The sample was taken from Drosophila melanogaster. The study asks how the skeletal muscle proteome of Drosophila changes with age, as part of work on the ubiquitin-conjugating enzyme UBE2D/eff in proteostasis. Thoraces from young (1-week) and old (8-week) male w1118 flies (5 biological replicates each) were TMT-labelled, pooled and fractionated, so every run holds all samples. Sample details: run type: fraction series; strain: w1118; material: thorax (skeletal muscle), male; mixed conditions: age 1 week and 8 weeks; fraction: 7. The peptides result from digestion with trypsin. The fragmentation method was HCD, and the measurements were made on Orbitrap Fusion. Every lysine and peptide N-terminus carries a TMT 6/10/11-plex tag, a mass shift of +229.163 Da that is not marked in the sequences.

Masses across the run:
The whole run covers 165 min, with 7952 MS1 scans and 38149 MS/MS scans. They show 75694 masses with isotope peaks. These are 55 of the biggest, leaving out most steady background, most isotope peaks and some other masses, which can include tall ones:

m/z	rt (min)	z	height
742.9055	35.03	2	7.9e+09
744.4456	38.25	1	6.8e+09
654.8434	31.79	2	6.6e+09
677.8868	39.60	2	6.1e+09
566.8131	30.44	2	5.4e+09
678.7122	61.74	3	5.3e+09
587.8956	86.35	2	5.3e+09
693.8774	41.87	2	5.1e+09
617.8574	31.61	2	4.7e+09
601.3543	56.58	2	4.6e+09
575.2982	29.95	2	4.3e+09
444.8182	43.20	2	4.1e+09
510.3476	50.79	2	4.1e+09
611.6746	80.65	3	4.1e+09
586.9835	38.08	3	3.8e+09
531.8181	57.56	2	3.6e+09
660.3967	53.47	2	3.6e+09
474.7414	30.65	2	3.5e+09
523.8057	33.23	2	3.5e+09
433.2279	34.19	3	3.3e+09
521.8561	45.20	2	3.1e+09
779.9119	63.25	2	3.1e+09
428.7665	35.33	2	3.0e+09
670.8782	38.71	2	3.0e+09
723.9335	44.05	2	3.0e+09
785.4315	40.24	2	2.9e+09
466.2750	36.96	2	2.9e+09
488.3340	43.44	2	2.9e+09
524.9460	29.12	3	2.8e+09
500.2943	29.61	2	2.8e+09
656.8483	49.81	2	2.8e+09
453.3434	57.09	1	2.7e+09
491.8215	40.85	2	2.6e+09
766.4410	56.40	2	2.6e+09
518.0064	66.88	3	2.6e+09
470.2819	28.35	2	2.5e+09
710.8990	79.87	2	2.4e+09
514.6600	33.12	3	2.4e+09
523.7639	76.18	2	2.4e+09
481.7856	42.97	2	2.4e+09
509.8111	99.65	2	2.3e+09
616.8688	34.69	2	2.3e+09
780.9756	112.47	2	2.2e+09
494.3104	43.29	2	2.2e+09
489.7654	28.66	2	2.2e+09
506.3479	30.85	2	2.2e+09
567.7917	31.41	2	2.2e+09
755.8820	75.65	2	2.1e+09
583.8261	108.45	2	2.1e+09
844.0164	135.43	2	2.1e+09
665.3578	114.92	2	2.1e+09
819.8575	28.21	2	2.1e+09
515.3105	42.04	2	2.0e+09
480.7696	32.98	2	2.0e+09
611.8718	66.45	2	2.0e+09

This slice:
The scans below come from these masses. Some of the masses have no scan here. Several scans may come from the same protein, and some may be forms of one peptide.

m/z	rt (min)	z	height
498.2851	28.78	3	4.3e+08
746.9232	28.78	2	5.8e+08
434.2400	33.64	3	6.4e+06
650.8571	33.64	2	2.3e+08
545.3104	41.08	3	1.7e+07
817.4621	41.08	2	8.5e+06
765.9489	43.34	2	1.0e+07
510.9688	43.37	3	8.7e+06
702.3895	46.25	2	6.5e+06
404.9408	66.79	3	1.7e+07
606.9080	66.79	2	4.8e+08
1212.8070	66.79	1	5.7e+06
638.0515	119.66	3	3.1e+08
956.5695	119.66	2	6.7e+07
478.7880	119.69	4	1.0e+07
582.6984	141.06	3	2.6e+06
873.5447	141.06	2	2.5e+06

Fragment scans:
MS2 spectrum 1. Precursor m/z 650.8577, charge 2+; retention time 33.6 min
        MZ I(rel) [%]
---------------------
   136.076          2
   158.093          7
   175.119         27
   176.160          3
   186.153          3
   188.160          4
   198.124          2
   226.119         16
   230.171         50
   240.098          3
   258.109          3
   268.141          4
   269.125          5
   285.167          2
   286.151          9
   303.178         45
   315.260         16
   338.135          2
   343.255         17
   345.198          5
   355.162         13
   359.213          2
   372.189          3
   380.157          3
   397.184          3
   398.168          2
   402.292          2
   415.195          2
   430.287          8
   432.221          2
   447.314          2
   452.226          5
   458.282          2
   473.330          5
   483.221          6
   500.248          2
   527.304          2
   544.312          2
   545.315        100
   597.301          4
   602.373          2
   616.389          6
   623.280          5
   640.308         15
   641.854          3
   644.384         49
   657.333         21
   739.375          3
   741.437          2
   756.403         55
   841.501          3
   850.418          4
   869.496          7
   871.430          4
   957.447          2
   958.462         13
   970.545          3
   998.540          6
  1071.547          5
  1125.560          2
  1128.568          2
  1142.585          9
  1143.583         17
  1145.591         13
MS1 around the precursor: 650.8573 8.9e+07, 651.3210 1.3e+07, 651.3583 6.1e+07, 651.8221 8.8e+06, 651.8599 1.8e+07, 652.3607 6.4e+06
Peak assignments: {"y1": 175.119, "y2": 303.178, "y3": 432.221, "y5": 657.333, "y6": 756.403, "y7": 871.430, "y8": 958.462, "b1": 343.255, "b2": 430.287, "b3": 545.315, "b4": 644.384, "b5": 741.437, "b6": 869.496, "b7": 998.540, "y1-NH3": 158.093, "y2-H2O": 285.167, "y2-NH3": 286.151, "y3-NH3": 415.195, "y5-NH3": 640.308, "y6-NH3": 739.375, "b3-H2O": 527.304, "a1": 315.260, "a2": 402.292, "a4": 616.389, "a6": 841.501, "a7": 970.545, "precursor-H2O++": 641.854, "PQ-CO internal": 198.124, "PQ internal": 226.119, "QE-H2O internal": 240.098, "QE internal": 258.109, "PQE internal": 355.162, "PQEQ internal": 483.221, "whole tag": 230.171}
Likeliest peptide: LSDVPQEQR
Chance of being right: 99%
Alternatives: none in contention

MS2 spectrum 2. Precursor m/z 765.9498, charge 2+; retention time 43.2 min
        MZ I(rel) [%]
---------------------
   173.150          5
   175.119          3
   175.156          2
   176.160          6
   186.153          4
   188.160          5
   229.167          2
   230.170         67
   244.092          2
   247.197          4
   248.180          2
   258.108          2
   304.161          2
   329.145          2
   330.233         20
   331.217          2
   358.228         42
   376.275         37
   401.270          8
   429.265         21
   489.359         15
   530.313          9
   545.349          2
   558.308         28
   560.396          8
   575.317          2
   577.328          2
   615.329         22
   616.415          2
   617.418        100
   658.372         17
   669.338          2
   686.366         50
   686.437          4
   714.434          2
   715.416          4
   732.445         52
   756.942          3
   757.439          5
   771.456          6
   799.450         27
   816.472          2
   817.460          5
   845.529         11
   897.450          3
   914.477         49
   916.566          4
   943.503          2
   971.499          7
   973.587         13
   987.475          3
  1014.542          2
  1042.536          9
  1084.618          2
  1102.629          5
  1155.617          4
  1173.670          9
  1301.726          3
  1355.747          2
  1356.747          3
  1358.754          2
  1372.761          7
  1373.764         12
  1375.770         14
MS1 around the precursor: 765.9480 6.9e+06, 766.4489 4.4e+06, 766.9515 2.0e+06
Peak assignments: {"y1": 376.275, "y2": 489.359, "y3": 560.396, "y4": 617.418, "y5": 732.445, "y6": 845.529, "y7": 916.566, "y8": 973.587, "y9": 1102.629, "y10": 1173.670, "b1": 358.228, "b2": 429.265, "b3": 558.308, "b4": 615.329, "b5": 686.366, "b6": 799.450, "b7": 914.477, "b8": 971.499, "b9": 1042.536, "b10": 1155.617, "y5-H2O": 714.434, "y5-NH3": 715.416, "y9-H2O": 1084.618, "b5-NH3": 669.338, "b7-NH3": 897.450, "a1": 330.233, "a2": 401.270, "a3": 530.313, "a5": 658.372, "a6": 771.456, "a8": 943.503, "a9": 1014.542, "precursor-H2O++": 756.942, "precursor-NH3++": 757.439, "DGA internal": 244.092, "AEG internal": 258.108, "AEGA internal": 329.145, "whole tag": 230.170}
Likeliest peptide: QAEGAIDGALK
Chance of being right: 99%
Alternatives: none in contention

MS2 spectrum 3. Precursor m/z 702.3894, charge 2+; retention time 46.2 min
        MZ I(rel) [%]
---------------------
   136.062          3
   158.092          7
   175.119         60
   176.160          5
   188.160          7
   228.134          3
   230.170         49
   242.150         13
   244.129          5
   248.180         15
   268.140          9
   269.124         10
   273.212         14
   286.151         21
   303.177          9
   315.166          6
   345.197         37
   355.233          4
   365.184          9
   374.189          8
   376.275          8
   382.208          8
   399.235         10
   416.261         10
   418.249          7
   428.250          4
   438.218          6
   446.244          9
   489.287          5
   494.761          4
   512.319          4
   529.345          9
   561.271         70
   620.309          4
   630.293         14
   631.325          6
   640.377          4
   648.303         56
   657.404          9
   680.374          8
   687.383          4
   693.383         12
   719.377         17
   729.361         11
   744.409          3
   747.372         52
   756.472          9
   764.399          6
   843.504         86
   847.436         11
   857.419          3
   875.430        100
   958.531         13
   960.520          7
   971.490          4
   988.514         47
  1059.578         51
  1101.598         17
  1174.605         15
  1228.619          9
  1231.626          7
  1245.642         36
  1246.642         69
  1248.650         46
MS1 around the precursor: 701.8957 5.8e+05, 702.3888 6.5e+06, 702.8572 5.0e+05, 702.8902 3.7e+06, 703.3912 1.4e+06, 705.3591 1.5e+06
Peak assignments: {"y1": 175.119, "y2": 303.177, "y3": 416.261, "y4": 529.345, "y5": 657.404, "y6": 756.472, "y7": 843.504, "y8": 958.531, "y9": 1059.578, "b1": 345.197, "b2": 446.244, "b3": 561.271, "b4": 648.303, "b5": 747.372, "b6": 875.430, "b7": 988.514, "b8": 1101.598, "y1-NH3": 158.092, "y2-NH3": 286.151, "y3-NH3": 399.235, "y4-NH3": 512.319, "y5-NH3": 640.377, "b4-H2O": 630.293, "b5-H2O": 729.361, "b6-H2O": 857.419, "b7-NH3": 971.490, "a2": 418.249, "a4": 620.309, "a5": 719.377, "a6": 847.436, "a7": 960.520, "precursor-H2O++": 693.383, "VQ internal": 228.134, "QL internal": 242.150, "SVQ internal": 315.166, "QLL internal": 355.233, "SVQL internal": 428.250, "whole tag": 230.170}
Likeliest peptide: DTDSVQLLQR
Chance of being right: 99%
Alternatives: none in contention

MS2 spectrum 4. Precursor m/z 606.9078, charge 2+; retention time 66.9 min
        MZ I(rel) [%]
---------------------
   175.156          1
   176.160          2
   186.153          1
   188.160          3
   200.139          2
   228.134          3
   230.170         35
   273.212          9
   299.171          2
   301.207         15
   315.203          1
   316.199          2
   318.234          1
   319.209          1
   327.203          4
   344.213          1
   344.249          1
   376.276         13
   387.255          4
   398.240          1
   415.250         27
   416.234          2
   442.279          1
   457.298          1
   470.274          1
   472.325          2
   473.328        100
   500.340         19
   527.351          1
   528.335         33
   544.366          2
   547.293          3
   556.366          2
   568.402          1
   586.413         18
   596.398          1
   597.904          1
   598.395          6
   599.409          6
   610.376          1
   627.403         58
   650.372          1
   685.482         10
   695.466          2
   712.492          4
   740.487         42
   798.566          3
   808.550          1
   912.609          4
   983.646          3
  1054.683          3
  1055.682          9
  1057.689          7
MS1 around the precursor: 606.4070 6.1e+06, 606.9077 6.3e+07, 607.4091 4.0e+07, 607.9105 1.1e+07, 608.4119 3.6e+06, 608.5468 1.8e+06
Peak assignments: {"y1": 376.276, "y2": 473.328, "y3": 586.413, "y4": 685.482, "y5": 798.566, "y6": 912.609, "b1": 301.207, "b2": 415.250, "b3": 528.335, "b4": 627.403, "b5": 740.487, "y3-H2O": 568.402, "b4-NH3": 610.376, "a1": 273.212, "a2": 387.255, "a3": 500.340, "a4": 599.409, "a5": 712.492, "precursor-H2O++": 597.904, "precursor-NH3++": 598.395, "NI-CO internal": 200.139, "NI internal": 228.134, "NIV internal": 327.203, "whole tag": 230.170}
Likeliest peptide: ANIVIPK
Chance of being right: 99%
Alternatives: none in contention

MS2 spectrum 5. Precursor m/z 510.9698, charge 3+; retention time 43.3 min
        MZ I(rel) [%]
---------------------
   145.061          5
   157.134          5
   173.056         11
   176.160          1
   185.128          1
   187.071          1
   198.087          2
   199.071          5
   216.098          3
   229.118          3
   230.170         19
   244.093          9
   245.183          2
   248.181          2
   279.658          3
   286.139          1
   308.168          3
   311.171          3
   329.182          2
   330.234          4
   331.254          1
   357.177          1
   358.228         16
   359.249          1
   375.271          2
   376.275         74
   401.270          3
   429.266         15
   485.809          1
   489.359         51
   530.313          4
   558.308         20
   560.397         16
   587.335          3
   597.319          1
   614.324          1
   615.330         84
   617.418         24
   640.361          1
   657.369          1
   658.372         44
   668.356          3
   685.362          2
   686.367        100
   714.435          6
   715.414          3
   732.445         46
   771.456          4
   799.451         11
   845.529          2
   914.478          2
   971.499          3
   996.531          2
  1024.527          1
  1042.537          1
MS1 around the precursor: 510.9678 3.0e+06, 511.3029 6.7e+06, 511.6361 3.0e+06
The same neutral mass as scan 2, in a different charge state and at about the same time. Shared peaks include scan 2's b8, b9, y1, y2, y3, y4, y5 and y6.
Peak assignments: {"y1": 376.275, "y2": 489.359, "y2++": 245.183, "y3": 560.397, "y4": 617.418, "y5": 732.445, "y6": 845.529, "y10++": 587.335, "b1": 358.228, "b2": 429.266, "b3": 558.308, "b4": 615.330, "b5": 686.367, "b6": 799.451, "b7": 914.478, "b8": 971.499, "b9": 1042.537, "y1-NH3": 359.249, "y5-H2O": 714.435, "y5-NH3": 715.414, "b4-H2O": 597.319, "b5-H2O": 668.356, "b9-H2O": 1024.527, "a1": 330.234, "a2": 401.270, "a3": 530.313, "a5": 658.372, "a6": 771.456, "DG-CO internal": 145.061, "AI-CO internal": 157.134, "DG internal": 173.056, "AI internal": 185.128, "EG internal": 187.071, "ID internal": 229.118, "DGA internal": 244.093, "IDG internal": 286.139, "GAID internal": 357.177, "whole tag": 230.170}
Likeliest peptide: QAEGAIDGALK
Chance of being right: 99%
Alternatives: none in contention

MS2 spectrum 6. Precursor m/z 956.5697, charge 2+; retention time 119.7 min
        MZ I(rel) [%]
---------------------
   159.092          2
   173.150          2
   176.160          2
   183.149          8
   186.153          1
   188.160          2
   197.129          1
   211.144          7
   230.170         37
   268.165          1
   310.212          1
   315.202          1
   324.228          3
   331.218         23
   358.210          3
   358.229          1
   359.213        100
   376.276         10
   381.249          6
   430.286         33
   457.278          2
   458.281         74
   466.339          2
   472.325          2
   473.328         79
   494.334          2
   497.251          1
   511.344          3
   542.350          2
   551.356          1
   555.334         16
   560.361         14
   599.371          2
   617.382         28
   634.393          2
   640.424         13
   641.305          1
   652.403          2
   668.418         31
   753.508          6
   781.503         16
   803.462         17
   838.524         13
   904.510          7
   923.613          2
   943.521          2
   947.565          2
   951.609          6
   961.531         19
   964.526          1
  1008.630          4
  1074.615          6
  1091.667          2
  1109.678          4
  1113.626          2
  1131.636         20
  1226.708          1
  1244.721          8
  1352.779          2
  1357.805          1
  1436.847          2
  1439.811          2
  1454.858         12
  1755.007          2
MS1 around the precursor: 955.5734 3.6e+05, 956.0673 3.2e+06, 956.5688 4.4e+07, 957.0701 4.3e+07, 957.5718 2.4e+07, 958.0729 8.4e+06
Peak assignments: {"y1": 376.276, "y2": 473.328, "y3": 560.361, "y4": 617.382, "y5": 803.462, "y6": 904.510, "y7": 961.531, "y8": 1074.615, "y9": 1131.636, "y10": 1244.721, "y11": 1357.805, "y12": 1454.858, "b1": 359.213, "b2": 458.281, "b3": 555.334, "b4": 668.418, "b5": 781.503, "b6": 838.524, "b7": 951.609, "b8": 1008.630, "b9": 1109.678, "b11": 1352.779, "b12": 1439.811, "y3-H2O": 542.350, "y4-H2O": 599.371, "y7-H2O": 943.521, "y9-H2O": 1113.626, "y10-H2O": 1226.708, "y12-H2O": 1436.847, "b9-H2O": 1091.667, "a1": 331.218, "a2": 430.286, "a4": 640.424, "a5": 753.508, "a7": 923.613, "precursor-H2O++": 947.565, "PI-CO internal": 183.149, "VP internal": 197.129, "PI internal": 211.144, "VPI internal": 310.212, "PII internal": 324.228, "PIIG internal": 381.249, "PIIGL internal": 494.334, "PIIGLG internal": 551.356, "imm W": 159.092, "whole tag": 230.170}
Likeliest peptide: EVPIIGLGTWGSPK
Chance of being right: 99%
Alternatives: none in contention

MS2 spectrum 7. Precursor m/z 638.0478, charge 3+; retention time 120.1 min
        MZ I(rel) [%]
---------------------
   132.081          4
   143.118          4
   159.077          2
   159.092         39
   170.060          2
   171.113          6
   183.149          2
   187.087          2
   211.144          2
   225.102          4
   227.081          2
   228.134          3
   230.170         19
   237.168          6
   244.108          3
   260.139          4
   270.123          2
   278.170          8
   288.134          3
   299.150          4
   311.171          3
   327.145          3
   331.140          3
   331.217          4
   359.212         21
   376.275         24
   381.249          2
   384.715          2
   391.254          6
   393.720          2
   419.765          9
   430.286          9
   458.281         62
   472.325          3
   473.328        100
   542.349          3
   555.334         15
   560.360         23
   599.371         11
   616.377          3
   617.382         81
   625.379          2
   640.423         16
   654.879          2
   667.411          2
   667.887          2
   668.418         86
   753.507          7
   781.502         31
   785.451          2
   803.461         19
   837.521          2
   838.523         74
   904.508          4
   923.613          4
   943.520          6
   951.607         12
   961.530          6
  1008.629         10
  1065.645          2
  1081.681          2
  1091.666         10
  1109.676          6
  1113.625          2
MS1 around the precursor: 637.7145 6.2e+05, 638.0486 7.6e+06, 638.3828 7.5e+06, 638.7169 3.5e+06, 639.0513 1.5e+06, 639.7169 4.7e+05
Same neutral mass as scan 6, at another charge and at about the same time. Recurring here: scan 6's b9, y1, y2, y3, y4, y5, y6 and y7.
Peak assignments: {"y1": 376.275, "y2": 473.328, "y2++": 237.168, "y3": 560.360, "y4": 617.382, "y5": 803.461, "y6": 904.508, "y7": 961.530, "b1": 359.212, "b2": 458.281, "b3": 555.334, "b4": 668.418, "b5": 781.502, "b6": 838.523, "b7": 951.607, "b8": 1008.629, "b9": 1109.676, "y3-H2O": 542.349, "y4-H2O": 599.371, "y5-H2O": 785.451, "y5-NH3++": 393.720, "y7-H2O": 943.520, "y9-H2O": 1113.625, "b9-H2O": 1091.666, "a1": 331.217, "a2": 430.286, "a4": 640.423, "a5": 753.507, "a7": 923.613, "a9": 1081.681, "IG-CO internal": 143.118, "GT internal": 159.077, "IG internal": 171.113, "PI-CO internal": 183.149, "PI internal": 211.144, "GLG internal": 228.134, "WG internal": 244.108, "TW-CO internal": 260.139, "TW-H2O internal": 270.123, "TW internal": 288.134, "WGS internal": 331.140, "PIIG internal": 381.249, "imm W": 159.092, "whole tag": 230.170}
Likeliest peptide: EVPIIGLGTWGSPK
Chance of being right: 99%
Alternatives: none in contention

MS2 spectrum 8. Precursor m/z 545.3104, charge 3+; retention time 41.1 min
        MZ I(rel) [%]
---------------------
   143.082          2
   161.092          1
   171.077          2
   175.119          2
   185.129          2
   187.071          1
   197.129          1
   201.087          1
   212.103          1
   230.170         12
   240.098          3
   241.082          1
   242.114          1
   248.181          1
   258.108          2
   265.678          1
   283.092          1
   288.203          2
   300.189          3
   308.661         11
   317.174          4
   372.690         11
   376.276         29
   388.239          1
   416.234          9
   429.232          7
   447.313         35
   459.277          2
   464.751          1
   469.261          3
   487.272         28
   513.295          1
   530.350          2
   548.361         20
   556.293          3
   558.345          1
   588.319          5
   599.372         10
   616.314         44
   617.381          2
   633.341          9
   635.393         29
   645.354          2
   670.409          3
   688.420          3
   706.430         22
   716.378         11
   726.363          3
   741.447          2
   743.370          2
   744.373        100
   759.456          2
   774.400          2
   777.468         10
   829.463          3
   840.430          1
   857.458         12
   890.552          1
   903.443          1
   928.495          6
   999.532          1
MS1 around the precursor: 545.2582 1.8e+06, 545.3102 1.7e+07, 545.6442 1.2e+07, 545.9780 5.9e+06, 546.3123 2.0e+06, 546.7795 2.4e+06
Peak assignments: {"y1": 376.276, "y2": 447.313, "y3": 548.361, "y4": 635.393, "y5": 706.430, "y6": 777.468, "y7": 890.552, "b2": 416.234, "b3": 487.272, "b4": 616.314, "b5": 744.373, "b6": 857.458, "b7": 928.495, "b8": 999.532, "y3-H2O": 530.350, "y3-H2O++": 265.678, "y4-H2O": 617.381, "y5-H2O": 688.420, "y6-H2O": 759.456, "b3-H2O": 469.261, "b5-H2O": 726.363, "b6-NH3": 840.430, "a2": 388.239, "a3": 459.277, "a4": 588.319, "a5": 716.378, "a6": 829.463, "AA internal": 143.082, "LA internal": 185.129, "EA internal": 201.087, "EQ-H2O internal": 240.098, "EQ internal": 258.108, "whole tag": 230.170}
Likeliest peptide: GEAEQLAASTAK
Chance of being right: 99%
Alternatives: none in contention

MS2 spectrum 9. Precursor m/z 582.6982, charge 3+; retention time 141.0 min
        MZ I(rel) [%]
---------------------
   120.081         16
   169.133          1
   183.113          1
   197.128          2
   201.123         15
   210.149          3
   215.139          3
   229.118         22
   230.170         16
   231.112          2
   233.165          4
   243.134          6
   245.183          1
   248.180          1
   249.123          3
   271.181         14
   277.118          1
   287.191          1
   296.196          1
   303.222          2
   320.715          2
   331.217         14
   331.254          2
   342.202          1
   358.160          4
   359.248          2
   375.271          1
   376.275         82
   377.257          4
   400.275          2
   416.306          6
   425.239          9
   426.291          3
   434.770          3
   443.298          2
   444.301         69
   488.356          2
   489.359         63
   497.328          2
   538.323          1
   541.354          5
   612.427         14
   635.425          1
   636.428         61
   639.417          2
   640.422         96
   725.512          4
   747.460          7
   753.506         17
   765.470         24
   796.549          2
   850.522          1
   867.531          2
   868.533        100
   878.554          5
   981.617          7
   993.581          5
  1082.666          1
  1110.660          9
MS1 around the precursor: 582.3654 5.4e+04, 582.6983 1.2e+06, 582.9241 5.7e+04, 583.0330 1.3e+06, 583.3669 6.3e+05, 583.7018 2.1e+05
Peak assignments: {"y1": 376.275, "y2": 489.359, "y2++": 245.183, "y3": 636.428, "y4": 765.470, "y5": 878.554, "y6": 993.581, "b1": 331.217, "b2": 444.301, "b3": 541.354, "b4": 640.422, "b5": 753.506, "b6": 868.533, "b7": 981.617, "b8": 1110.660, "y1-NH3": 359.248, "y4-H2O": 747.460, "b2-H2O": 426.291, "b6-H2O": 850.522, "a1": 303.222, "a2": 416.306, "a4": 612.427, "a5": 725.512, "a8": 1082.666, "PV-CO internal": 169.133, "PV internal": 197.128, "ID-CO internal": 201.123, "LE-CO internal": 215.139, "ID internal": 229.118, "LE internal": 243.134, "EF-CO internal": 249.123, "EF internal": 277.118, "IDL internal": 342.202, "DLE internal": 358.160, "PVID internal": 425.239, "PVIDL internal": 538.323, "imm F": 120.081, "whole tag": 230.170}
Likeliest peptide: TLPVIDLEFLK
Chance of being right: 99%
Alternatives: none in contention

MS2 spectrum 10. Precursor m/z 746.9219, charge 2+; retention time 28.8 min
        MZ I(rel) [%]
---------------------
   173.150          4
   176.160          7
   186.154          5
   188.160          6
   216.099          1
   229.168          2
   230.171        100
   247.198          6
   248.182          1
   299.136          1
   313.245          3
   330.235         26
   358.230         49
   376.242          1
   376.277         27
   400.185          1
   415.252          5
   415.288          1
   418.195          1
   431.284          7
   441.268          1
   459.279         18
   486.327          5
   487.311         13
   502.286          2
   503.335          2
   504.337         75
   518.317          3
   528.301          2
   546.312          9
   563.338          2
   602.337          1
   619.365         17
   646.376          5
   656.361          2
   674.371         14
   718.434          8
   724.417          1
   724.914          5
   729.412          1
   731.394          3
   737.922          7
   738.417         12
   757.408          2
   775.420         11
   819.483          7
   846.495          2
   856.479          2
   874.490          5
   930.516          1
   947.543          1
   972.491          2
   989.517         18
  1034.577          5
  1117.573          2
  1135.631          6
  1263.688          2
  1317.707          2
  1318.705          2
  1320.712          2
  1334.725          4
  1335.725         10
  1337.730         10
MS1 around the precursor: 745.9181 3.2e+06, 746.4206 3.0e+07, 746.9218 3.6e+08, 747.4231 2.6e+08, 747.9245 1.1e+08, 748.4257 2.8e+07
Peak assignments: {"y1": 376.277, "y2": 504.337, "y3": 619.365, "y4": 718.434, "y5": 819.483, "y6": 947.543, "y7": 1034.577, "y8": 1135.631, "b1": 358.230, "b2": 459.279, "b3": 546.312, "b4": 674.371, "b5": 775.420, "b6": 874.490, "b7": 989.517, "b8": 1117.573, "y2-H2O": 486.327, "y2-NH3": 487.311, "y3-NH3": 602.337, "y6-NH3": 930.516, "b2-H2O": 441.268, "b3-H2O": 528.301, "b4-H2O": 656.361, "b5-H2O": 757.408, "b6-H2O": 856.479, "b7-NH3": 972.491, "a1": 330.235, "a2": 431.284, "a3": 518.317, "a4": 646.376, "a6": 846.495, "precursor-H2O++": 737.922, "precursor-NH3++": 738.417, "SQ internal": 216.099, "TSQT internal": 418.195, "whole tag": 230.171}
Likeliest peptide: QTSQTVDQK
Chance of being right: 99%
Alternatives: none in contention

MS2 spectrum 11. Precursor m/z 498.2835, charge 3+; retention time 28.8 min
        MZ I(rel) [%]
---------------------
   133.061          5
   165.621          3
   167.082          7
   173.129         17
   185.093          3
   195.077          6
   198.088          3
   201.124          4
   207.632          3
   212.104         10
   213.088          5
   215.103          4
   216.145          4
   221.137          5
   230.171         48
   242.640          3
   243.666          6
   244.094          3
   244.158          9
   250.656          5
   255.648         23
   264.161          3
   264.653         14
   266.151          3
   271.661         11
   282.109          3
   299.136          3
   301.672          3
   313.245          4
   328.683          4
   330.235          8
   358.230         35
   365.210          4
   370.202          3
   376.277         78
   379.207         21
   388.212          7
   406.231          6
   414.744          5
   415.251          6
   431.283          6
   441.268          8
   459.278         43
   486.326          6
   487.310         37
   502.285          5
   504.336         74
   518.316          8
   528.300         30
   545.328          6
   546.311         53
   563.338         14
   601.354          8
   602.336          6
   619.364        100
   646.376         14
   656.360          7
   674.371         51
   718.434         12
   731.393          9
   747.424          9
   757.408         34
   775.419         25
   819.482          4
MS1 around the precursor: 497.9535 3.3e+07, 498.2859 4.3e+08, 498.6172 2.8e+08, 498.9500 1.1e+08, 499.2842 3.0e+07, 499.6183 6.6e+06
Same neutral mass as scan 10, at another charge and at about the same time. Shared peaks include scan 10's b3, b4, b5, y1, y2, y3, y4 and y5.
Peak assignments: {"y1": 376.277, "y2": 504.336, "y3": 619.364, "y4": 718.434, "y5": 819.482, "b1": 358.230, "b2": 459.278, "b3": 546.311, "b4": 674.371, "b5": 775.419, "y2-H2O": 486.326, "y2-NH3": 487.310, "y2-NH3++": 244.158, "y3-H2O": 601.354, "y3-NH3": 602.336, "y3-NH3++": 301.672, "b2-H2O": 441.268, "b3-H2O": 528.300, "b4-H2O": 656.360, "b5-H2O": 757.408, "a1": 330.235, "a2": 431.283, "a3": 518.316, "a4": 646.376, "a5": 747.424, "TV-CO internal": 173.129, "TV internal": 201.124, "VD internal": 215.103, "DQ internal": 244.094, "whole tag": 230.171}
Likeliest peptide: QTSQTVDQK
Chance of being right: 99%
Alternatives: none in contention

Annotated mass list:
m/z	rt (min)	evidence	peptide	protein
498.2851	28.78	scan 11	QTSQTVDQK	FI07350p (C9QP80)
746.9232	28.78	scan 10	QTSQTVDQK	FI07350p (C9QP80)
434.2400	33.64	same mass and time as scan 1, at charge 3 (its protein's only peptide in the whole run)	LSDVPQEQR	ogre (rests on one peptide)
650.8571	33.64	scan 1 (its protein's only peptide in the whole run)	LSDVPQEQR	ogre (rests on one peptide)
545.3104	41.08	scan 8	GEAEQLAASTAK	FI07350p (C9QP80)
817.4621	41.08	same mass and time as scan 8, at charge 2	GEAEQLAASTAK	FI07350p (C9QP80)
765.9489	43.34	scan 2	QAEGAIDGALK	FI07350p (C9QP80)
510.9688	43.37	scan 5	QAEGAIDGALK	FI07350p (C9QP80)
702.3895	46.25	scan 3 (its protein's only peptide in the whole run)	DTDSVQLLQR	Pyroxd1 (rests on one peptide)
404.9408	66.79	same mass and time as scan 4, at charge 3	ANIVIPK	Ar1 (or a close relative)
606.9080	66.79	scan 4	ANIVIPK	Ar1 (or a close relative)
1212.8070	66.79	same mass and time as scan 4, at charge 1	ANIVIPK	Ar1 (or a close relative)
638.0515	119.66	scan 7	EVPIIGLGTWGSPK	Ar1
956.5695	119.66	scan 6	EVPIIGLGTWGSPK	Ar1
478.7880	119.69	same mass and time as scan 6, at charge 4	EVPIIGLGTWGSPK	Ar1
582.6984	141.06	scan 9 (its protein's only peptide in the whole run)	TLPVIDLEFLK	Trmt61 (rests on one peptide)
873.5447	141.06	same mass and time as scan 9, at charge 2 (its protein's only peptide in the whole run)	TLPVIDLEFLK	Trmt61 (rests on one peptide)

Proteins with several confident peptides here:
- Scans 2, 5, 8, 10 and 11: 3 peptides of FI07350p (CG1648-RB, C9QP80). These scans cover residues 69-80 and 176-195 of its 241 residues.
- Scans 4, 6 and 7: 2 peptides of Isoform D of Aldo-keto reductase 1B (Ar1, M9PF61-2). These scans cover residues 13-26 and 256-262 of its 316 residues. 1 of the peptides could also come from a close relative.